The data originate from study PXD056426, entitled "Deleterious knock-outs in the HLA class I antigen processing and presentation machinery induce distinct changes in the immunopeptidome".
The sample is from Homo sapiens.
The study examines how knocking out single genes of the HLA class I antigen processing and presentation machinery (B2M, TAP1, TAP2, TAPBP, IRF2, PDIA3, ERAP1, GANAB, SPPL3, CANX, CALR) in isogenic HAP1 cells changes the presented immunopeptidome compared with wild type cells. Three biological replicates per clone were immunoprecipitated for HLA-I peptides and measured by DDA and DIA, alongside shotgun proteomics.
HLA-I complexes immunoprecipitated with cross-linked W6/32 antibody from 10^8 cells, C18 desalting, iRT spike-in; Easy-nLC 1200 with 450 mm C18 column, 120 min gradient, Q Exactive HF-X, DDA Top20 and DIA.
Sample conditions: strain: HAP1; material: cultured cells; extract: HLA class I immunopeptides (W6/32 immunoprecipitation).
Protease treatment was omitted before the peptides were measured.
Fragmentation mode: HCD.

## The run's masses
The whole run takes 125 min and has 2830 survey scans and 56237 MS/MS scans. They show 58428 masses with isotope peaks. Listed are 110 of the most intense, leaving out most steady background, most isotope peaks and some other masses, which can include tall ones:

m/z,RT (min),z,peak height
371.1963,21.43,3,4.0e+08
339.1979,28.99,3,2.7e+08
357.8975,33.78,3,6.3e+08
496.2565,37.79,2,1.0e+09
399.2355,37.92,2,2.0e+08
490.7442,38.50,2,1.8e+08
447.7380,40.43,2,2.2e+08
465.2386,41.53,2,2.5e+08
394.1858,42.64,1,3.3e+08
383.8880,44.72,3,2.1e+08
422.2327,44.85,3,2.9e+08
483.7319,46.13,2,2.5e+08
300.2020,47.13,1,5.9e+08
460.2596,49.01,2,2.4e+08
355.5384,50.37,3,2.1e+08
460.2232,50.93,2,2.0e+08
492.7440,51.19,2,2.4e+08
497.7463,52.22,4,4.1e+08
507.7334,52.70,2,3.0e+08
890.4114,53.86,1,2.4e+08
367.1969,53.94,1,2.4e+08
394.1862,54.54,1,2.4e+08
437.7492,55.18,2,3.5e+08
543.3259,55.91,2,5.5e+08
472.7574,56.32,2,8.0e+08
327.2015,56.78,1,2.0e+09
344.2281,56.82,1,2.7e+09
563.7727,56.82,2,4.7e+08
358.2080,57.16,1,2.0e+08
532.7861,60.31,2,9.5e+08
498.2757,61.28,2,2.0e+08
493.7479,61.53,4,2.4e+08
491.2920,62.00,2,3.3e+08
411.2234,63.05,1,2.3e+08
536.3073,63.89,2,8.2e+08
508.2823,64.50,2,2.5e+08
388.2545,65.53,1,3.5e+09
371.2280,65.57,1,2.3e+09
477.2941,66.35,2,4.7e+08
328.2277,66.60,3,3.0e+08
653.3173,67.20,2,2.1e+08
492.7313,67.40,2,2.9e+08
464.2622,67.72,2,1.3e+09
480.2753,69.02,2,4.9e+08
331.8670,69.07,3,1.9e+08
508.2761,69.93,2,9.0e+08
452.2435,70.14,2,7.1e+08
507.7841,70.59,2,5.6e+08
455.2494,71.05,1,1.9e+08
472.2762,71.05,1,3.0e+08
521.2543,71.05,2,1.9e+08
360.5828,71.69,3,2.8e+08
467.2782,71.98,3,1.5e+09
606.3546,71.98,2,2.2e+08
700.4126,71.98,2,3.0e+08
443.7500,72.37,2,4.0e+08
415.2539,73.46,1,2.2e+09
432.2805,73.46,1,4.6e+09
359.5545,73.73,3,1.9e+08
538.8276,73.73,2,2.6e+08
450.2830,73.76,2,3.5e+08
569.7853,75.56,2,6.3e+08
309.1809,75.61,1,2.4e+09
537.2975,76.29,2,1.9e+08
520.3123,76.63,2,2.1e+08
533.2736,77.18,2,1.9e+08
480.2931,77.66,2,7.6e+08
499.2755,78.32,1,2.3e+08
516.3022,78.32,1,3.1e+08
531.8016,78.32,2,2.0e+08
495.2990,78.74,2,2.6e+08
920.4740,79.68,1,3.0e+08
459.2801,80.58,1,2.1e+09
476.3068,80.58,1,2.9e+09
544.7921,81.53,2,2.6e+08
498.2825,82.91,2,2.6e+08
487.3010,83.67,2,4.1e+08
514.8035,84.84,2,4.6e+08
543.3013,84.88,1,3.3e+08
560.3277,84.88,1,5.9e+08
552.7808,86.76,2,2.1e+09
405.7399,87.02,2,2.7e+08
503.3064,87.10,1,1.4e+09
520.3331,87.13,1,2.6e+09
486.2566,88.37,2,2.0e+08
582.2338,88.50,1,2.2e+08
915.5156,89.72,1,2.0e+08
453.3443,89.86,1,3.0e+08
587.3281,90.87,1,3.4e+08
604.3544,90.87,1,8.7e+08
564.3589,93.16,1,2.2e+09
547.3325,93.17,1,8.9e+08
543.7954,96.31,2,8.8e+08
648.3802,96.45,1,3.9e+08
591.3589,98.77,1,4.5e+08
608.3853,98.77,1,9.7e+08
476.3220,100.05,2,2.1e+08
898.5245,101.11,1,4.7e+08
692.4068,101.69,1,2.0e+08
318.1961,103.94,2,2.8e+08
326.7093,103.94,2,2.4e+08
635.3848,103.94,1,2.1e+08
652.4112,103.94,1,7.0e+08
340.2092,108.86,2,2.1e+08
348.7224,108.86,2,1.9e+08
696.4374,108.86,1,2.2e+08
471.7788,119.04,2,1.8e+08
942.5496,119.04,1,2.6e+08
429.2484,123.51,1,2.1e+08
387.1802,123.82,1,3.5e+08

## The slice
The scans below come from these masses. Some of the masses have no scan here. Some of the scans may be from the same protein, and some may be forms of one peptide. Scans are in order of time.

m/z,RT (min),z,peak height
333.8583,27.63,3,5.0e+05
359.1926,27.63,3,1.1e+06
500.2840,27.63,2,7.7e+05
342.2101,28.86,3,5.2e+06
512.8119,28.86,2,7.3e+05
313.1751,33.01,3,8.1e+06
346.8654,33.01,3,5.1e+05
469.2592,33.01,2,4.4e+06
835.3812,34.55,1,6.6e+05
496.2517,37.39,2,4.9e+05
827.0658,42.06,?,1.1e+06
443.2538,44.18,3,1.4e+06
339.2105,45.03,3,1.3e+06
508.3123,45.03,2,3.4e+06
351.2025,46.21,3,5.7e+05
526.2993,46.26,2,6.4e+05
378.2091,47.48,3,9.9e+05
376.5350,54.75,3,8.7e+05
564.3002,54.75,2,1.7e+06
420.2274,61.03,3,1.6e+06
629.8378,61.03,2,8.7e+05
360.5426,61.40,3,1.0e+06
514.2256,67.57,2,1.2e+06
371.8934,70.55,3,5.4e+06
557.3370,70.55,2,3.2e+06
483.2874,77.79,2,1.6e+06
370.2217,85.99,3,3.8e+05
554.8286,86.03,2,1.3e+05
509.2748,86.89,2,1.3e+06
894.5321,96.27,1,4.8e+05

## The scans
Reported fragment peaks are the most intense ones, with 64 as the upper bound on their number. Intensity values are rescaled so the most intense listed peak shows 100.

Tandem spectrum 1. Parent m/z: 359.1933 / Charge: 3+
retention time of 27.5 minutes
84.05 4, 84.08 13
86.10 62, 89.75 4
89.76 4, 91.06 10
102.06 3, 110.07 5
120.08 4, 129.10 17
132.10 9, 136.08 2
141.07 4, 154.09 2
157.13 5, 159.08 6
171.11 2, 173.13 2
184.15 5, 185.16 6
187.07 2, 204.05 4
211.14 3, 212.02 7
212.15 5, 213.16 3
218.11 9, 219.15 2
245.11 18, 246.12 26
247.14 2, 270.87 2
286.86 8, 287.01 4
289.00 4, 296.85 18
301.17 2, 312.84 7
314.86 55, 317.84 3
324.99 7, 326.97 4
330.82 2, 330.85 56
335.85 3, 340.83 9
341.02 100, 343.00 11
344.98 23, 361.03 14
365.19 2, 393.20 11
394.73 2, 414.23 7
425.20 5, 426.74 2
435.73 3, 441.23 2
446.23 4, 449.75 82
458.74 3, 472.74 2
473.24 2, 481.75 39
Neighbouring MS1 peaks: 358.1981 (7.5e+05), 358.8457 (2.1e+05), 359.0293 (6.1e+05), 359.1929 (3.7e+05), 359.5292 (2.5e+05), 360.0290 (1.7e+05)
Labelled peaks: y1 +L at 132.10; y7++ at 446.23; y8++ +A at 481.75; b8++ at 472.74; y7-CH4SO++ at 414.23; y8-CH4SO++ at 449.75; y8-NH3++ at 473.24; a2 at 157.13; imm. L/I at 86.10
Leading candidate: IAM[Oxidation]RDRNAL
Est. probability: 75%
Source protein: Lymphoid-specific helicase (HELLS, Q9NRZ9), if the peptide is right

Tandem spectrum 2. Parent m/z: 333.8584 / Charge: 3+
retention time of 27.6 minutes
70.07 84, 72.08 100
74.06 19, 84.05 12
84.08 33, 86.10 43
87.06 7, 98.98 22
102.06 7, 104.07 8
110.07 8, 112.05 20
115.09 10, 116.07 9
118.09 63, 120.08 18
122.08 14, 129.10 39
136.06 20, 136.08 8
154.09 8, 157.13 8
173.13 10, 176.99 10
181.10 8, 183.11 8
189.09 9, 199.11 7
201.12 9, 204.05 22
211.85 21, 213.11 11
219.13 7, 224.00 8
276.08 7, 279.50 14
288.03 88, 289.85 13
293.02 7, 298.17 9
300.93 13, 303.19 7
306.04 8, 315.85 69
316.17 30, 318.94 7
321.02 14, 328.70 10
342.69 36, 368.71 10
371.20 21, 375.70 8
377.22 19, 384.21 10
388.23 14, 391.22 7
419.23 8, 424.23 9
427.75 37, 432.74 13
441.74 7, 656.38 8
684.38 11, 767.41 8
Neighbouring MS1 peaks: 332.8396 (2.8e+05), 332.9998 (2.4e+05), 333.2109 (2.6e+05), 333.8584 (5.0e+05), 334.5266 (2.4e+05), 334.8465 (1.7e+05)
Labelled peaks: y1 +V at 118.09; y2 +T at 219.13; b3 +RVD at 371.20; b6 +KNA at 684.38; b6++ at 342.69; b7++ +P at 391.22; b8++ +T at 441.74; y2-H2O at 201.12; b2-NH3++ at 120.08; b5-H2O++ at 298.17; b8-H2O++ at 432.74; a6 at 656.38; imm. P at 70.07; imm. V at 72.08; imm. T at 74.06; imm. K-NH3 at 84.08; imm. N at 87.06
Leading candidate: RVDKNAPTV
Est. probability: 95%
Source protein: Coronin-1A (CORO1A, P31146)

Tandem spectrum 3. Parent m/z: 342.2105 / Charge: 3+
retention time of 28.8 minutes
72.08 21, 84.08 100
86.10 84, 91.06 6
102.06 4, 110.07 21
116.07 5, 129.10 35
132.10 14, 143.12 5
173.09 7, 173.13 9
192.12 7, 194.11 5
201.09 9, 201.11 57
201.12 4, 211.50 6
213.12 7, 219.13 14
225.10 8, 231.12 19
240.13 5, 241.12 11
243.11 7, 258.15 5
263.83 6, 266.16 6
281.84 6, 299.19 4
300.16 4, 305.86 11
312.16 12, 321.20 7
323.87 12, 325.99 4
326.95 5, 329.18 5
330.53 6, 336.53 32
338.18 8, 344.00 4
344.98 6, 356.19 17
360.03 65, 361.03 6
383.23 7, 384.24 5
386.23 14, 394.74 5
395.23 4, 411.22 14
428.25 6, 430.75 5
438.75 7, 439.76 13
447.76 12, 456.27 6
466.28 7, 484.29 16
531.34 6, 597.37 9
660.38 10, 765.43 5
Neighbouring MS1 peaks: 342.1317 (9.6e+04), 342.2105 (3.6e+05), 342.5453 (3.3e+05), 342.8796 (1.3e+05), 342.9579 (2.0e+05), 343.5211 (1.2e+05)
Labelled peaks: y1 +L at 132.10; y2 +S at 219.13; y3 +H at 356.19; y4 +K at 484.29; y5 +I at 597.37; y5++ at 299.19; y7++ +AV at 384.24; b2 +KE at 258.15; b3 +A at 329.18; b4 +V at 428.25; y2-H2O at 201.12; y3-H2O at 338.18; y4-H2O at 466.28; y8-H2O++ at 439.76; b2-H2O at 240.13; b2-NH3 at 241.12; b3-NH3 at 312.16; b4-NH3 at 411.22; b7-H2O++ at 394.74; b7-NH3++ at 395.23; b8-NH3++ at 438.75; precursor-NH3+++ at 336.53; int(EA-CO) at 173.09; int(EA) at 201.09; int(HS) at 225.10; int(KH) at 266.16; int(EAV) at 300.16; imm. V at 72.08; imm. K-NH3 at 84.08; imm. L/I at 86.10; imm. E at 102.06; imm. H at 110.07
Leading candidate: KEAVIKHSL
Est. probability: 99%
Source protein: Pumilio homolog 3 (PUM3, Q15397)

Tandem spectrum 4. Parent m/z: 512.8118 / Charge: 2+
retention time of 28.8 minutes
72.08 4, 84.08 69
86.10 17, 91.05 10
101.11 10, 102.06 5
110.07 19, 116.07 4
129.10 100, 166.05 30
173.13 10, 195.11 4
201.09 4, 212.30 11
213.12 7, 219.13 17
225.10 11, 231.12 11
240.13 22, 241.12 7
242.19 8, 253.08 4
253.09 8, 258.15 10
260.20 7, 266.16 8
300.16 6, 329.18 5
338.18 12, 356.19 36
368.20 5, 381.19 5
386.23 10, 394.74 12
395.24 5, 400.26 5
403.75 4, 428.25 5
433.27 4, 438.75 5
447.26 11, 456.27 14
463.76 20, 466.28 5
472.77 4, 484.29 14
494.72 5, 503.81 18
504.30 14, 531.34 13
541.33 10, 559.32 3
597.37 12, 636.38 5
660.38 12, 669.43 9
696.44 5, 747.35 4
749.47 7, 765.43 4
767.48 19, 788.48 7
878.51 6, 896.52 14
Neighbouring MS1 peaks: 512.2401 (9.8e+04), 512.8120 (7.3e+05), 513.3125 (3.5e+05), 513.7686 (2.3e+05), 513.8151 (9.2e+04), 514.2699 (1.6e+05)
Same neutral mass as scan 3, at another charge and at about the same time. The peaks in common include scan 3's b2, b3, b4, y2, y3, y4 and y5.
Labelled peaks: y2 +SL at 219.13; y3 +H at 356.19; y4 +K at 484.29; y5 +I at 597.37; y6 +V at 696.44; y7 +A at 767.48; y8 +E at 896.52; b2 +KE at 258.15; b3 +A at 329.18; b4 +V at 428.25; b5 +I at 541.33; b6 +K at 669.43; b7++ +H at 403.75; b8++ +S at 447.26; y3-H2O at 338.18; y4-H2O at 466.28; y7-H2O at 749.47; y8-H2O at 878.51; b2-H2O at 240.13; b2-NH3 at 241.12; b7-H2O at 788.48; b7-H2O++ at 394.74; b7-NH3++ at 395.24; b8-NH3++ at 438.75; a1 at 101.11; a4 at 400.26; precursor-H2O++ at 503.81; precursor-NH3++ at 504.30; int(EA) at 201.09; int(HS) at 225.10; int(IK) at 242.19; int(KH) at 266.16; int(EAV) at 300.16; imm. V at 72.08; imm. K-NH3 at 84.08; imm. L/I at 86.10; imm. E at 102.06; imm. H at 110.07
Leading candidate: KEAVIKHSL
Est. probability: 99%
Source protein: Pumilio homolog 3 (PUM3, Q15397)

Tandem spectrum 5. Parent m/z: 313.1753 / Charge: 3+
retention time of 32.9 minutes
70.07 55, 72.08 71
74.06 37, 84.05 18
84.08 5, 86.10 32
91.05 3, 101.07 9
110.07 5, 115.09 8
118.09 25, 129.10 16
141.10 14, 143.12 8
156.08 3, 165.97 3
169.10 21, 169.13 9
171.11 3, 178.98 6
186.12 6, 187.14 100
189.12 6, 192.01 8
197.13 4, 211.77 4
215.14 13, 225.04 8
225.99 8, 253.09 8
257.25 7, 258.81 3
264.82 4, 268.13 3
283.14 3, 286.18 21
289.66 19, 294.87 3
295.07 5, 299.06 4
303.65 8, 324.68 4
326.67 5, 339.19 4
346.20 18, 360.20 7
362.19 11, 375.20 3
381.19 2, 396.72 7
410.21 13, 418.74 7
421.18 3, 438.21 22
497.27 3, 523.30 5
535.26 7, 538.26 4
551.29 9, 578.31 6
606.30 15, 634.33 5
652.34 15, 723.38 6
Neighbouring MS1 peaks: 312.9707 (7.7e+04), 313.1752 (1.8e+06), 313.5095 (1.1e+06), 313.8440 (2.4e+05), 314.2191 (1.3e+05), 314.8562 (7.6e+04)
Labelled peaks: y1 +V at 118.09; y2 +A at 189.12; y3 +P at 286.18; y5 +DH at 538.26; y7 +GK at 723.38; y7++ at 362.19; y8++ +L at 418.74; b2 +TL at 215.14; b6 at 652.34; b6++ at 326.67; b7++ +P at 375.20; y2-H2O at 171.11; y6-H2O++ at 324.68; b2-H2O at 197.13; b5-H2O at 497.27; b6-H2O at 634.33; a1 at 74.06; a2 at 187.14; int(PA-CO) at 141.10; int(PA) at 169.10; int(GK) at 186.12; int(DH) at 253.09; int(KDH) at 381.19; int(DHPA) at 421.18; int(GKDH) at 438.21; imm. P at 70.07; imm. V at 72.08; imm. K-NH3 at 84.08; imm. L/I at 86.10; imm. H at 110.07
Leading candidate: TLGKDHPAV
Est. probability: 99%
Source protein: Kinesin light chain 1 (KLC1, Q07866) (or a close relative)

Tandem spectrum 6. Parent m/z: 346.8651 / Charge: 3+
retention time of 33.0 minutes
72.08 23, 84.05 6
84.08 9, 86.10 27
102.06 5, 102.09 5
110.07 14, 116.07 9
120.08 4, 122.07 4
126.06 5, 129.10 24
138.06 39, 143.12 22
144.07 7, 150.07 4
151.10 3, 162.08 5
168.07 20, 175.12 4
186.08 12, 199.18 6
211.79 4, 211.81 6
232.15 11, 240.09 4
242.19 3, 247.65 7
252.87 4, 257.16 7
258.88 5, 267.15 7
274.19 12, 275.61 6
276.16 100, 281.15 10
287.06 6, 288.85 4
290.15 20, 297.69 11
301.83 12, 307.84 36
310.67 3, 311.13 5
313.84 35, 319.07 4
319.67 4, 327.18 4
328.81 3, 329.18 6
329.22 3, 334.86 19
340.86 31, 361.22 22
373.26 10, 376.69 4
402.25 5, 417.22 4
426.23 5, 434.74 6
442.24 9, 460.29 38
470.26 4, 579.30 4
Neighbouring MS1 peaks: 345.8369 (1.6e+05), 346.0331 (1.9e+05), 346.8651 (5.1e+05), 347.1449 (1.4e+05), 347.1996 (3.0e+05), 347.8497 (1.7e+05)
Labelled peaks: y2 +RV at 274.19; y3 +V at 373.26; y4 +S at 460.29; y7++ +RDH at 434.74; b4 at 442.24; b5 +H at 579.30; b5++ at 290.15; y2-NH3 at 257.16; y7-NH3++ at 426.23; b5-H2O++ at 281.15; a2 at 143.12; precursor-H2O+++ at 340.86; imm. V at 72.08; imm. L/I at 86.10; imm. H at 110.07
Leading candidate: GLRDHSVRV
Est. probability: 99%
Source protein: Lipid droplet-regulating VLDL assembly factor AUP1 (AUP1, Q9Y679)

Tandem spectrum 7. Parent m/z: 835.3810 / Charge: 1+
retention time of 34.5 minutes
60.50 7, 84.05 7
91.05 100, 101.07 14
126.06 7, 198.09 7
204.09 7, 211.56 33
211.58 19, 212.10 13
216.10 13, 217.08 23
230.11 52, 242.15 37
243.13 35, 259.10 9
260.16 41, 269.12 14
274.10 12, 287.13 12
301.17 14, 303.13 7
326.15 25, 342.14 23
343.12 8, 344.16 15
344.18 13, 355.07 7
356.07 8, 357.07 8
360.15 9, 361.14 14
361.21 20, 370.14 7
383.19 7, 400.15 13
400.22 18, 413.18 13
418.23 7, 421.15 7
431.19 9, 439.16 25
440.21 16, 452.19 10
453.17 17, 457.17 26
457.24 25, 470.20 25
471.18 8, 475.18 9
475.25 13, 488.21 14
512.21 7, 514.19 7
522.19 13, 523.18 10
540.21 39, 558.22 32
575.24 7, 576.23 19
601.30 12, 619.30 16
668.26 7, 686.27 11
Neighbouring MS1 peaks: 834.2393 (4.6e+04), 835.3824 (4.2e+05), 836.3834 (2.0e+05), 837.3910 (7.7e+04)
Labelled peaks: y2 +QL at 260.16; y3 +T at 361.21; y4 +G at 418.23; y5 +G at 475.25; y7 +GS at 619.30; b2 +SE at 217.08; b3 +G at 274.10; b4 +S at 361.14; b6 +GG at 475.18; b7 +T at 576.23; y2-H2O at 242.15; y4-H2O at 400.22; y5-H2O at 457.24; y7-H2O at 601.30; b4-H2O at 343.12; b5-H2O at 400.15; b6-H2O at 457.17; b7-H2O at 558.22; b8-H2O at 686.27; int(GGT-H2O) at 198.09; int(GGT) at 216.10; int(GSGG) at 259.10; int(GTQ-H2O) at 269.12; int(GTQ) at 287.13; int(SGGT) at 303.13; int(GGTQ) at 344.16; imm. E-H2O at 84.05; imm. Q at 101.07
Leading candidate: SEGSGGTQL
Est. probability: 99%
Source protein: PACRG-like protein (PACRGL, Q8N7B6)

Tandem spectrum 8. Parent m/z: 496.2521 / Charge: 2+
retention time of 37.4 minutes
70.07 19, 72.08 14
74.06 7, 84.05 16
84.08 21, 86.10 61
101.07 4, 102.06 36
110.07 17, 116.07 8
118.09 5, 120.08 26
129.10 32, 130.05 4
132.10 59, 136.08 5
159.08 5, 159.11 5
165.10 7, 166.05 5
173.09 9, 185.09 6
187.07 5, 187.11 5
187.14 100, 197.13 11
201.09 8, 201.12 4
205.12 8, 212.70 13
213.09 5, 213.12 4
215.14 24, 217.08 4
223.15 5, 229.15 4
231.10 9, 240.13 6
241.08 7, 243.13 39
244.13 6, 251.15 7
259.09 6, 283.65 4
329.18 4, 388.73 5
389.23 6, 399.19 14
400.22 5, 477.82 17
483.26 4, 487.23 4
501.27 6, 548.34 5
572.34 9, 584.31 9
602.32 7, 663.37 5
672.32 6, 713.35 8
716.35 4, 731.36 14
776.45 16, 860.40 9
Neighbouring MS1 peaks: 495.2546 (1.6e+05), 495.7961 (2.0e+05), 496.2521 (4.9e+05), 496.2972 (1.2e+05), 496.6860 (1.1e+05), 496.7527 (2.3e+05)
Labelled peaks: y1 +L at 132.10; b3 +KEA at 329.18; b4 +A at 400.22; b5 +T at 501.27; b6 +T at 602.32; b7 +E at 731.36; b8 +E at 860.40; y2-H2O at 243.13; b2-H2O at 240.13; b5-H2O at 483.26; b6-H2O at 584.31; b7-H2O at 713.35; int(AAT) at 244.13; imm. T at 74.06; imm. E-H2O at 84.05; imm. K-NH3 at 84.08; imm. L/I at 86.10; imm. E at 102.06
Leading candidate: KEAATTEEL
Est. probability: 99%
Source protein: Nesprin-2 (SYNE2, Q8WXH0)

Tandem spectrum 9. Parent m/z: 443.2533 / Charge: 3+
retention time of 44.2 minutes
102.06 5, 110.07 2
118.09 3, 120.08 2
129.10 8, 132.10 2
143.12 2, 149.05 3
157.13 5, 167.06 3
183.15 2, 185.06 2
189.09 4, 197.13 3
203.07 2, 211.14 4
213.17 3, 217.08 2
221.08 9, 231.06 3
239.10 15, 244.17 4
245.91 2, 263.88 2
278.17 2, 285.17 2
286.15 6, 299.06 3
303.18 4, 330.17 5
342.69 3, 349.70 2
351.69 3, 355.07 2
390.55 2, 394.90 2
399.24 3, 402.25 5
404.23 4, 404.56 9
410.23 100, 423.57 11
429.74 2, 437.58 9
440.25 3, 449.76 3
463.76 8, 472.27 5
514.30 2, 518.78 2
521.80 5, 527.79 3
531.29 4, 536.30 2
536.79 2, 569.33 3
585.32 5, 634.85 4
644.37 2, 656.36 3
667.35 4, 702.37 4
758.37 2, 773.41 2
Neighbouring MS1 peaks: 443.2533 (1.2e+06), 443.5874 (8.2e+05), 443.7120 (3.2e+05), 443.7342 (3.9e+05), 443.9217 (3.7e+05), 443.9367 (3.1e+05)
Labelled peaks: y1 +V at 118.09; y3 +QR at 402.25; y4 +E at 531.29; y5 +L at 644.37; y6 +E at 773.41; y8++ +LR at 521.80; b2 +RE at 286.15; b3 +L at 399.24; b4++ +R at 278.17; b5++ +E at 342.69; b7++ +LE at 463.76; b8++ +Q at 527.79; b5-NH3 at 667.35; b8-H2O++ at 518.78; precursor-NH3+++ at 437.58; imm. E at 102.06
Leading candidate: RELRELEQRV
Est. probability: 99%
Source protein: Serine/threonine-protein kinase TAO1 (TAOK1, Q7L7X3)

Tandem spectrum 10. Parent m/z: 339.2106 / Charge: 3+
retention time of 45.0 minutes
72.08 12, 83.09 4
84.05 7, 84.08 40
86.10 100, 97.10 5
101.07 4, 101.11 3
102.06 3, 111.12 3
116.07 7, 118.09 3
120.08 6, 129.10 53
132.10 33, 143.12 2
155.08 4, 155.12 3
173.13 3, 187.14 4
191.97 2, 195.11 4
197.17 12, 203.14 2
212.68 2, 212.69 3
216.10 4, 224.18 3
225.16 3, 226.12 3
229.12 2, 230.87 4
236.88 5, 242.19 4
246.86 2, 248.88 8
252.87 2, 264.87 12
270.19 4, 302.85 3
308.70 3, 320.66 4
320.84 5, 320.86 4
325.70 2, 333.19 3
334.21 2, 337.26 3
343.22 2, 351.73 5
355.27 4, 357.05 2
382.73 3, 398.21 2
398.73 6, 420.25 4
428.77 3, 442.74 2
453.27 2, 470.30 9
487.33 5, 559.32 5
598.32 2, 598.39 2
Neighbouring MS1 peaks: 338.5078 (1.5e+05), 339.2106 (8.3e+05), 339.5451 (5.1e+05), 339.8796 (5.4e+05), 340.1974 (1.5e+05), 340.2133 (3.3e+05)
Labelled peaks: y1 +L at 132.10; y2 +A at 203.14; b2 +KI at 242.19; b3 +L at 355.27; b4 +D at 470.30; b5 +K at 598.39; b6++ +S at 343.22; b2-H2O at 224.18; b2-NH3 at 225.16; b3-H2O at 337.26; b4-NH3 at 453.27; b6-H2O++ at 334.21; b7-NH3++ at 398.73; a1 at 101.11; imm. Q-NH3 at 84.05; imm. K-NH3 at 84.08; imm. L/I at 86.10; imm. Q at 101.07
Leading candidate: KILDKSQAL
Est. probability: 99%
Source protein: Zinc finger protein 639 (ZNF639, Q9UID6)

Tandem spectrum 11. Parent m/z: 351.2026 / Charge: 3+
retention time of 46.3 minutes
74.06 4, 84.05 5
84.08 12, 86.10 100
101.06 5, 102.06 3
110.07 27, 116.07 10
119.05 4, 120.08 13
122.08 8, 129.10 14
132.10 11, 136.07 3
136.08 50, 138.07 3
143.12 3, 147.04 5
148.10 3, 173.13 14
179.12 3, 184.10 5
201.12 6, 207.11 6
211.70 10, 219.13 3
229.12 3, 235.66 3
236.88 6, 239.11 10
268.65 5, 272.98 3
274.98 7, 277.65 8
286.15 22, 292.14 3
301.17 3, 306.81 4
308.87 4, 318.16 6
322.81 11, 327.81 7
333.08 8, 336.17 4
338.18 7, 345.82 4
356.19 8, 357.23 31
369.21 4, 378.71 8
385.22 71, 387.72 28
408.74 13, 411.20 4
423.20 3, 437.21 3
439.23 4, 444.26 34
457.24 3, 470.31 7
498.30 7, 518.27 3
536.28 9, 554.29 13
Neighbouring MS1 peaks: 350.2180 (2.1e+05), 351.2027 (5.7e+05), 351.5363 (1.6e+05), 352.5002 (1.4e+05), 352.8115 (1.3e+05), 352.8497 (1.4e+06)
Labelled peaks: y2 +TV at 219.13; y3 +H at 356.19; y4 +T at 457.24; y5 +P at 554.29; y5++ at 277.65; b2 +RE at 286.15; b3 +V at 385.22; b4 +I at 498.30; y2-H2O at 201.12; y3-H2O at 338.18; y4-H2O at 439.23; y5-H2O at 536.28; y5-H2O++ at 268.65; a3 at 357.23; a4 at 470.31; int(EV) at 229.12; int(TH) at 239.11; int(PTH-H2O) at 318.16; int(PTH) at 336.17; int(PTHT) at 437.21; imm. T at 74.06; imm. E-H2O at 84.05; imm. L/I at 86.10; imm. E at 102.06; imm. H at 110.07
Leading candidate: REVIPTHTV
Est. probability: 99%
Source protein: Transcriptional adapter 1 (TADA1, Q96BN2)

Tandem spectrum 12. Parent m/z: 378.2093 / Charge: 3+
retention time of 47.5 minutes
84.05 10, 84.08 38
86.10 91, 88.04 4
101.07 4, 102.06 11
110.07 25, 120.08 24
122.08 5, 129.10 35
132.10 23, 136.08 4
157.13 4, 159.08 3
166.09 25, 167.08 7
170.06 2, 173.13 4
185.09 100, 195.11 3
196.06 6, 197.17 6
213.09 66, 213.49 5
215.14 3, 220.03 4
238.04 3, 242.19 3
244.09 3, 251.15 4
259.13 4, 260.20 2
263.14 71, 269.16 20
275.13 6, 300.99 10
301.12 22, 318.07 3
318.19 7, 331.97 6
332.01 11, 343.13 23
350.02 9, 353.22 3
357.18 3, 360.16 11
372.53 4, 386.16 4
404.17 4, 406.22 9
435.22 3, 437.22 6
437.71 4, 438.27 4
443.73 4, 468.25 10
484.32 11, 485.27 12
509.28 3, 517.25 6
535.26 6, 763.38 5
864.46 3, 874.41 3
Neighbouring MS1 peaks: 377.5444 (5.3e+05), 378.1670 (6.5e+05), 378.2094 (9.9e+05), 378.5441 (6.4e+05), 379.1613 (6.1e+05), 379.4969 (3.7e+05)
Labelled peaks: y1 +L at 132.10; y2 +H at 269.16; y3 +H at 406.22; y4 +E at 535.26; y6 +DL at 763.38; b2 +KI at 242.19; b4 +QD at 485.27; b7 +LEH at 864.46; y2-H2O at 251.15; y4-H2O at 517.25; y4-H2O++ at 259.13; y7-NH3 at 874.41; y7-H2O++ at 437.22; y7-NH3++ at 437.71; b3-NH3 at 353.22; b4-NH3 at 468.25; precursor-NH3+++ at 372.53; int(IQD) at 357.18; int(EHH-H2O) at 386.16; int(EHH) at 404.17; imm. E-H2O at 84.05; imm. K-NH3 at 84.08; imm. L/I at 86.10; imm. D at 88.04; imm. Q at 101.07; imm. E at 102.06; imm. H at 110.07
Leading candidate: KIQDLEHHL
Est. probability: 99%
Source protein: Rab GTPase-activating protein 1 (RABGAP1, Q9Y3P9)

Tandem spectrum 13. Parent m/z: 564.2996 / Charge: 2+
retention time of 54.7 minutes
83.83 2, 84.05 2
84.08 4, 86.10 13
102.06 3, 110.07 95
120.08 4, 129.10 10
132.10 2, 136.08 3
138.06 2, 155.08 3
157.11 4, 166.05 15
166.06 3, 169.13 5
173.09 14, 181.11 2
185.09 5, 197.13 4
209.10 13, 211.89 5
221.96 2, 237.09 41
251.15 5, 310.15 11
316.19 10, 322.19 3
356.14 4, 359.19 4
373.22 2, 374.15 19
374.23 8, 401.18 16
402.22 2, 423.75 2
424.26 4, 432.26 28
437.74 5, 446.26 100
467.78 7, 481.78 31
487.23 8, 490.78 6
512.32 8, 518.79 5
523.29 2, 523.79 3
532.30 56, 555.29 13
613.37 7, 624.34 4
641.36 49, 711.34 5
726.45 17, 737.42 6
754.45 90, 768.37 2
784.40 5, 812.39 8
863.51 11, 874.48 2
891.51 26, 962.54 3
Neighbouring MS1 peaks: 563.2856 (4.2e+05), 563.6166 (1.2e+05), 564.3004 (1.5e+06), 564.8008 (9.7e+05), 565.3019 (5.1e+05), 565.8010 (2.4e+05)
Labelled peaks: y1 +M[Oxidation] at 166.05; y2 +A at 237.09; y3 +H at 374.15; y4 +I at 487.23; b4 at 512.32; b5 +E at 641.36; b6 +I at 754.45; b7 +H at 891.51; b7++ at 446.26; b8 +A at 962.54; b8++ at 481.78; y2-CH4SO at 173.09; y3-CH4SO at 310.15; y3-H2O at 356.14; b5-NH3 at 624.34; b6-NH3 at 737.42; b7-NH3 at 874.48; b7-NH3++ at 437.74; a5 at 613.37; a6 at 726.45; a7 at 863.51; precursor-CH4SO++ at 532.30; precursor-H2O++ at 555.29; int(HA-CO) at 181.11; int(HA) at 209.10; int(IH) at 251.15; int(IHA) at 322.19; imm. E-H2O at 84.05; imm. L/I at 86.10; imm. E at 102.06; imm. H at 110.07
Leading candidate: RLLEEIHAM[Oxidation]
Est. probability: 99%
Source protein: Serum response factor-binding protein 1 (SRFBP1, Q8NEF9)

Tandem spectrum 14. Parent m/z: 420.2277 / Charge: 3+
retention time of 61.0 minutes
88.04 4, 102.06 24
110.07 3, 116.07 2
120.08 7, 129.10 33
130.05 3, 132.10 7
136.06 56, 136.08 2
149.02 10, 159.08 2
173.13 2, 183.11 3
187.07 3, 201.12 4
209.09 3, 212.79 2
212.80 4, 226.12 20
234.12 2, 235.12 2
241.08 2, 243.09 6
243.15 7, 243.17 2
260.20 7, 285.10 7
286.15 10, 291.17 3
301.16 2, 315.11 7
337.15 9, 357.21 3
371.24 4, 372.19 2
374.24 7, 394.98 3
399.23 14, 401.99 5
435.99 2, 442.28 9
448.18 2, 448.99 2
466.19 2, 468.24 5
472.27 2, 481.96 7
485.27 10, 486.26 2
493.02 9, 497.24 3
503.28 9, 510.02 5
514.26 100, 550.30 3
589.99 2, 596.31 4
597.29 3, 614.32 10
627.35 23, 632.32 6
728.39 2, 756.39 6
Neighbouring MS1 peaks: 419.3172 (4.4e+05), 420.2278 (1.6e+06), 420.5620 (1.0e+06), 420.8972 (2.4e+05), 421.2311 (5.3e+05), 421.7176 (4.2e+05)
Labelled peaks: y1 +L at 132.10; y2 +K at 260.20; y3 +N at 374.24; y4 +E at 503.28; y5 +E at 632.32; b2 +RE at 286.15; b3 +L at 399.23; b4 +D at 514.26; b5 +L at 627.35; b6 +E at 756.39; y2-NH3 at 243.17; y3-NH3 at 357.21; y4-H2O at 485.27; y4-NH3 at 486.26; y5-H2O at 614.32; b4-NH3 at 497.24; a3 at 371.24; a6 at 728.39; int(NK) at 243.15; int(ENK) at 372.19; imm. D at 88.04; imm. E at 102.06
Leading candidate: RELDLEENKL
Est. probability: 99%
Source protein: Leucine-rich repeat protein SHOC-2 (SHOC2, Q9UQ13)

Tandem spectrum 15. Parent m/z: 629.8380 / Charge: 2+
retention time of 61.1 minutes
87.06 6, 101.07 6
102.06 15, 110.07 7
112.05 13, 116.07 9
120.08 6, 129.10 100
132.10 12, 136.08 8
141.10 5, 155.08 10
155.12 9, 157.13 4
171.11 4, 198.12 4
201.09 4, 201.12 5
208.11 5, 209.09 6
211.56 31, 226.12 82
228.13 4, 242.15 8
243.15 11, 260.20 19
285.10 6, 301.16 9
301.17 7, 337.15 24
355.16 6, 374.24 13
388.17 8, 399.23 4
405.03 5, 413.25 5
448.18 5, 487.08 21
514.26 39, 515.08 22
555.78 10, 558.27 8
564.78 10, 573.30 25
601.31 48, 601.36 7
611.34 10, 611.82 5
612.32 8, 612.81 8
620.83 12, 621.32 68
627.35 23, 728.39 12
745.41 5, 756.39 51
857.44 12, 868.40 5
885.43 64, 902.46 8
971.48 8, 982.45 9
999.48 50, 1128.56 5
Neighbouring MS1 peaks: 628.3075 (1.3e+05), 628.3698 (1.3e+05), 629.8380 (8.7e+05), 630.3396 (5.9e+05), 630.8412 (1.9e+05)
The same neutral mass as scan 14, in a different charge state and at about the same time. The peaks in common include scan 14's b3, b4, b5, b6, y1, y2 and y3.
Labelled peaks: y1 +L at 132.10; y2 +K at 260.20; y3 +N at 374.24; y6 +LEE at 745.41; b3 +REL at 399.23; b4 +D at 514.26; b5 +L at 627.35; b6 +E at 756.39; b7 +E at 885.43; b8 +N at 999.48; b7-NH3 at 868.40; b8-NH3 at 982.45; b9-NH3++ at 555.78; a6 at 728.39; a7 at 857.44; a8 at 971.48; precursor-H2O++ at 620.83; precursor-NH3++ at 621.32; imm. N at 87.06; imm. E at 102.06
Leading candidate: RELDLEENKL
Est. probability: 99%
Source protein: Leucine-rich repeat protein SHOC-2 (SHOC2, Q9UQ13)

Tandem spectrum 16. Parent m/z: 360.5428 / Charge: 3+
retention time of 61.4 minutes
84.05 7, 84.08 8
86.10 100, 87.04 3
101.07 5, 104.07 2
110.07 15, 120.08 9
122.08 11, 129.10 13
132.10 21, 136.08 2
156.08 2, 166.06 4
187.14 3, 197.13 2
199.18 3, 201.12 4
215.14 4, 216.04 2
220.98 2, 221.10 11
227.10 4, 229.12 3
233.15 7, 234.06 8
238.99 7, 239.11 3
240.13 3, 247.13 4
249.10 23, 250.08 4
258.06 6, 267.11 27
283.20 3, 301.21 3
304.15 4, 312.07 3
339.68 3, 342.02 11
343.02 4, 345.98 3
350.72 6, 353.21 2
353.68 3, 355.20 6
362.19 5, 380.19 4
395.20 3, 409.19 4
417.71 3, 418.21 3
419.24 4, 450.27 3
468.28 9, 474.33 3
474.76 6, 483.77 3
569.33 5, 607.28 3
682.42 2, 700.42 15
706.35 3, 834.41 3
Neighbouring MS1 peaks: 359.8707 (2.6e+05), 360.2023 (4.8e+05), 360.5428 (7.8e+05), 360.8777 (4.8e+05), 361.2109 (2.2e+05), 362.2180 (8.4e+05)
Labelled peaks: y1 +L at 132.10; y2 +T at 233.15; y4 +KL at 474.33; y6 +PE at 700.42; y6++ at 350.72; y7++ +H at 419.24; y8++ +E at 483.77; b3 +LEH at 380.19; b8++ at 474.76; y6-H2O at 682.42; a2 at 215.14; int(PE) at 227.10; int(EH-CO) at 239.11; int(EH-H2O) at 249.10; int(EH) at 267.11; int(PEK) at 355.20; int(PEKL) at 468.28; int(PEKLT) at 569.33; imm. E-H2O at 84.05; imm. K-NH3 at 84.08; imm. L/I at 86.10; imm. H at 110.07
Leading candidate: LEHPEKLTL
Est. probability: 99%
Source protein: Hyaluronan and proteoglycan link protein 3 (HAPLN3, Q96S86)

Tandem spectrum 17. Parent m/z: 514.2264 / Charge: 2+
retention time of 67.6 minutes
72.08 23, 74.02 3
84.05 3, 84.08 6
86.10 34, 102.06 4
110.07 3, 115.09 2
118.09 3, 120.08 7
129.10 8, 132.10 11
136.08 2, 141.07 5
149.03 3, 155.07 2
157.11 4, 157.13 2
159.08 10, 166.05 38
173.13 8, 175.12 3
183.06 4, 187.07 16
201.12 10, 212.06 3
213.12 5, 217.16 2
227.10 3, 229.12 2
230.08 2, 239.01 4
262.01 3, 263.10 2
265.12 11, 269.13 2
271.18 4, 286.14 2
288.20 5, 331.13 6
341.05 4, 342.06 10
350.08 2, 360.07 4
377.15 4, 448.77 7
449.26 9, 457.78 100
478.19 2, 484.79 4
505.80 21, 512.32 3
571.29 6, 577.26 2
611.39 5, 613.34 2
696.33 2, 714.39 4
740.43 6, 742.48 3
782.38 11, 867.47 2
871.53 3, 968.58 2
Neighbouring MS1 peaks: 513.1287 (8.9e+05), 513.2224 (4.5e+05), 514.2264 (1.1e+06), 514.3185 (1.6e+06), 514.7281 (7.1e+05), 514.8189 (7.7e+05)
Labelled peaks: y1 +M[Oxidation] at 166.05; y2 +V at 265.12; b2 +GE at 187.07; b3 +V at 286.14; y2-CH4SO at 201.12; y5-CH4SO at 577.26; a2 at 159.08; int(TND) at 331.13; int(NDF) at 377.15; int(TNDF) at 478.19; imm. V at 72.08; imm. E-H2O at 84.05; imm. E at 102.06; imm. F at 120.08
Leading candidate: GEVTNDFVM[Oxidation]
Est. probability: 40%
Source protein: Large ribosomal subunit protein uL3 (RPL3, P39023), if the peptide is right

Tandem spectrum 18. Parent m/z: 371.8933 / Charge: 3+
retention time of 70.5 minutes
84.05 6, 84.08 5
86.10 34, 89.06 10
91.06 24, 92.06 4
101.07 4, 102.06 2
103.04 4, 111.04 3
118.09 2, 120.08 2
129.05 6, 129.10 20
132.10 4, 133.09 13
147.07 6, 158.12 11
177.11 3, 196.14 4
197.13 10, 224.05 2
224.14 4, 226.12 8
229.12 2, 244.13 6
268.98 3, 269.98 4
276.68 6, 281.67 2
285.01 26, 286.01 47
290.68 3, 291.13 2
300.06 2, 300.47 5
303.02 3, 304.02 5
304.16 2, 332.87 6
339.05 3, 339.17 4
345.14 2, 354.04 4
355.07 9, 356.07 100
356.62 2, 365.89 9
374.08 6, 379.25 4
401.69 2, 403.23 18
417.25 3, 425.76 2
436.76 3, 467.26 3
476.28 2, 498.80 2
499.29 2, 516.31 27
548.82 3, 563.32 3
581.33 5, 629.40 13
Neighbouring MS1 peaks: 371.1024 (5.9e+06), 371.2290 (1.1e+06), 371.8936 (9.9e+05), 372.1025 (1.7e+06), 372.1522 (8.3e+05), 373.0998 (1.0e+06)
Labelled peaks: y1 +V at 118.09; y3 +RE at 403.23; y4 +I at 516.31; y5 +L at 629.40; y6++ +K at 379.25; y7++ +D at 436.76; b8++ at 498.80; y2-H2O at 229.12; y4-NH3 at 499.29; b2-H2O at 224.14; b3-H2O at 339.17; b4-H2O at 467.26; b5-NH3 at 581.33; b5-H2O++ at 290.68; b7-NH3++ at 425.76; a1 at 101.07; precursor-H2O+++ at 365.89; imm. E-H2O at 84.05; imm. K-NH3 at 84.08; imm. L/I at 86.10; imm. E at 102.06
Leading candidate: QLDKLIREV
Est. probability: 99%
Source protein: Zinc transporter 6 (SLC30A6, Q6NXT4)

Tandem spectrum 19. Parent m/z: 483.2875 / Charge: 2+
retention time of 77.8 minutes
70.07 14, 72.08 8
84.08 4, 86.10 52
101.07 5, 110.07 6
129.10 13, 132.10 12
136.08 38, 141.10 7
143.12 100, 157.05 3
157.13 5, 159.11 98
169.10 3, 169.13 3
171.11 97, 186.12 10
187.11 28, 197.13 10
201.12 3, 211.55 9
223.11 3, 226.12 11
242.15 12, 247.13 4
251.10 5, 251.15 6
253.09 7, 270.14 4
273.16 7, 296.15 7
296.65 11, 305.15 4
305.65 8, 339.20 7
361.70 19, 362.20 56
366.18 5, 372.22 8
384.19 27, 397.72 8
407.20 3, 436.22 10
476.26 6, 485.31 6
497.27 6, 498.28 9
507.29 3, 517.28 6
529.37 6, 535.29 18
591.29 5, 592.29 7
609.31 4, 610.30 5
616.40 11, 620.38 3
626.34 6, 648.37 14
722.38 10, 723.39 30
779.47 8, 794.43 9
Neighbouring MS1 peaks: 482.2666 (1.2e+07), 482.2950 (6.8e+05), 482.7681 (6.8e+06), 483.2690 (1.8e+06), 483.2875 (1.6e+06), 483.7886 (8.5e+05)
Labelled peaks: y1 +L at 132.10; y5 at 529.37; y6 +S at 616.40; y7 +Y at 779.47; b2 +SV at 187.11; b2-H2O at 169.10; a2 at 159.11; int(SGK) at 273.16; int(SGKV) at 372.22; int(YSGK) at 436.22; imm. V at 72.08; imm. K-NH3 at 84.08; imm. L/I at 86.10; imm. Y at 136.08
Leading candidate: SVYSGKVLL
Est. probability: 95%
Source protein: Zinc transporter 6 (SLC30A6, Q6NXT4)
Probable second peptide in the scan: GLAPQIHDL (2+, m/z 482.27): b2 at 171.11; b3 at 242.15; y2 at 247.13; b4 at 339.20; y3 at 384.19; y4 at 497.27; y6 at 722.38

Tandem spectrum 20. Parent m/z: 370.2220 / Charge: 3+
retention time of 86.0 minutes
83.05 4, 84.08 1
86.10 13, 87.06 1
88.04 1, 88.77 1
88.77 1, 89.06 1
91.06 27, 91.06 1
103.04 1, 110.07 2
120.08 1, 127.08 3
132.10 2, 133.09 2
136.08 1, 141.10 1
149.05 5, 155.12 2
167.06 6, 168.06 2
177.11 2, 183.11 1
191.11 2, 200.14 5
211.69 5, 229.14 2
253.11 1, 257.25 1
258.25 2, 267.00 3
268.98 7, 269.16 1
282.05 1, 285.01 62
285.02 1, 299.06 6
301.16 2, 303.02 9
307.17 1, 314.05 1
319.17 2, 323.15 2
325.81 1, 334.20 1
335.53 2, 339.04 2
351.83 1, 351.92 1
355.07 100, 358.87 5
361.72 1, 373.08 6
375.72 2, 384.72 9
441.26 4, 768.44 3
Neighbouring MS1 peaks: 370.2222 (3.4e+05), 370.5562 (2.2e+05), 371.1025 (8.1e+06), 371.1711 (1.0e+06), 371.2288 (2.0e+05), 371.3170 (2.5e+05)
Labelled peaks: y1 +L at 132.10; y2 +H at 269.16; y5++ +ERI at 334.20; y6 +T at 768.44; y6++ at 384.72; y7++ +L at 441.26; y6-H2O++ at 375.72; a1 at 87.06; a2 at 200.14; imm. L/I at 86.10; imm. H at 110.07
Leading candidate: NLLTERIHL
Est. probability: 90%
Source protein: Gamma-glutamylcyclotransferase (GGCT, O75223)

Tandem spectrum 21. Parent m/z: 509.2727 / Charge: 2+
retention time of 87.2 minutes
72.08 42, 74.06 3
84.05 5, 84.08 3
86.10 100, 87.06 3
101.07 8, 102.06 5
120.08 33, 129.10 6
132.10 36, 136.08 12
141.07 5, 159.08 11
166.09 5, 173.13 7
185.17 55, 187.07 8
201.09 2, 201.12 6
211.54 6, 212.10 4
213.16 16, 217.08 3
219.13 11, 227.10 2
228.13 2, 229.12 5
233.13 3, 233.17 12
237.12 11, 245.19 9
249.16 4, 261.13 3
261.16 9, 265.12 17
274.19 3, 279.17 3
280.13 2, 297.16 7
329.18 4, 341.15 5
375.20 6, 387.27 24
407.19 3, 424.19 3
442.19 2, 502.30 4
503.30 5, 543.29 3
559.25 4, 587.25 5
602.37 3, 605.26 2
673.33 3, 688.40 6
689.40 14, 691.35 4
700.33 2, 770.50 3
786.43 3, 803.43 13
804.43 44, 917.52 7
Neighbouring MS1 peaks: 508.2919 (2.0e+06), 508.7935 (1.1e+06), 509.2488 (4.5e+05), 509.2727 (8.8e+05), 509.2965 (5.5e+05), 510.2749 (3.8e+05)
Labelled peaks: y1 +L at 132.10; y2 +S at 219.13; b2 +FL at 261.16; b3 +N at 375.20; b5 +PA at 543.29; y2-H2O at 201.12; y3-H2O at 329.18; a2 at 233.17; int(PAQ) at 297.16; imm. Q-NH3 at 84.05; imm. L/I at 86.10; imm. N at 87.06; imm. Q at 101.07; imm. F at 120.08
Leading candidate: FLNPAQQSL
Est. probability: 98%
Source protein: Zinc finger protein 682 (ZNF682, O95780)
Probable second peptide in the scan: VLDSVDVRL (2+, m/z 508.29): b2 at 213.16; y3 at 387.27; y4 at 502.30; y6 at 688.40; y7 at 803.43

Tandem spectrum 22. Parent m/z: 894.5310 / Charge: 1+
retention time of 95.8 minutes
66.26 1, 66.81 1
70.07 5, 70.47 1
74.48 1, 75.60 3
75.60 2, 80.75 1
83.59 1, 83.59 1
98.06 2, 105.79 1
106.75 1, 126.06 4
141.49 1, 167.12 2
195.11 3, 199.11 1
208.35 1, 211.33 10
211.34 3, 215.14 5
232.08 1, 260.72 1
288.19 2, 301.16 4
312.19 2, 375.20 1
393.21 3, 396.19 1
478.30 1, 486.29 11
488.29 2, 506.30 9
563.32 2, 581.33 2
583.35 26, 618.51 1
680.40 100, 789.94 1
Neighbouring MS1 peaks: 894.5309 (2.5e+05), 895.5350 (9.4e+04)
Labelled peaks: y3 +LGV at 288.19; y5 +PT at 486.29; y6 +P at 583.35; y7 +P at 680.40; b2 +TI at 215.14; b3 +P at 312.19; b5 +PP at 506.30; b5-H2O at 488.29; a5 at 478.30; int(PP-CO) at 167.12; int(PP) at 195.11; int(PT) at 199.11; int(PPPT) at 393.21; int(PPPTLG) at 563.32; imm. P at 70.07
Leading candidate: TIPPPTLGV
Est. probability: 85%
Source protein: Terminal nucleotidyltransferase 4A (TENT4A, Q5XG87)

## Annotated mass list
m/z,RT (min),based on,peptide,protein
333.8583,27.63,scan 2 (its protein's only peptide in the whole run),RVDKNAPTV,CORO1A (rests on one peptide)
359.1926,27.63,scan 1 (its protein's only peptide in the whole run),IAM[Oxidation]RDRNAL (uncertain),"HELLS, if the peptide is right (rests on one peptide)"
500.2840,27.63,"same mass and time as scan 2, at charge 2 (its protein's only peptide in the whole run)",RVDKNAPTV,CORO1A (rests on one peptide)
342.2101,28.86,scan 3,KEAVIKHSL,PUM3
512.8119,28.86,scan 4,KEAVIKHSL,PUM3
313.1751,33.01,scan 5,TLGKDHPAV,KLC1 (or a close relative)
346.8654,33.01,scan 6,GLRDHSVRV,AUP1
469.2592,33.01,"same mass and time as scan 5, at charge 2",TLGKDHPAV,KLC1 (or a close relative)
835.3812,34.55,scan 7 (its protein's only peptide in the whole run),SEGSGGTQL,PACRGL (rests on one peptide)
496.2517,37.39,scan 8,KEAATTEEL,SYNE2
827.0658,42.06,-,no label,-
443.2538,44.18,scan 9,RELRELEQRV,TAOK1
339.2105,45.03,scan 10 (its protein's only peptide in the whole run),KILDKSQAL,ZNF639 (rests on one peptide)
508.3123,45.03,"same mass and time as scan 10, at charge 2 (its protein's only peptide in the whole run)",KILDKSQAL,ZNF639 (rests on one peptide)
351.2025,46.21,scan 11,REVIPTHTV,TADA1
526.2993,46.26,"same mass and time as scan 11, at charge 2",REVIPTHTV,TADA1
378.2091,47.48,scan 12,KIQDLEHHL,RABGAP1
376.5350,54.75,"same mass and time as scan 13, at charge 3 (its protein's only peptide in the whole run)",RLLEEIHAM[Oxidation],SRFBP1 (rests on one peptide)
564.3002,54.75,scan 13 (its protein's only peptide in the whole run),RLLEEIHAM[Oxidation],SRFBP1 (rests on one peptide)
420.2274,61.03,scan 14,RELDLEENKL,SHOC2
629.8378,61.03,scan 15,RELDLEENKL,SHOC2
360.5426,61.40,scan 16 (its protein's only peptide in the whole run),LEHPEKLTL,HAPLN3 (rests on one peptide)
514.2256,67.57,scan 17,GEVTNDFVM[Oxidation] (only a guess),"RPL3, if the peptide is right"
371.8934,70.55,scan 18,QLDKLIREV,SLC30A6
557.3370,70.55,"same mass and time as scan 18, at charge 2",QLDKLIREV,SLC30A6
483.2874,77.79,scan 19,SVYSGKVLL,SLC30A6
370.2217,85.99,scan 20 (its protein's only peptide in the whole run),NLLTERIHL,GGCT (rests on one peptide)
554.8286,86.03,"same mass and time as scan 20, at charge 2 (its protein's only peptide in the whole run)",NLLTERIHL,GGCT (rests on one peptide)
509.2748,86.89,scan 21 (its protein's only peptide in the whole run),FLNPAQQSL,ZNF682 (rests on one peptide)
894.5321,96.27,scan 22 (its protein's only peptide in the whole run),TIPPPTLGV,TENT4A (rests on one peptide)

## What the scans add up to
- Scans 18 and 19: 2 peptides of Zinc transporter 6 (SLC30A6, Q6NXT4). These scans cover residues 247-255 and 265-273 of its 461 residues.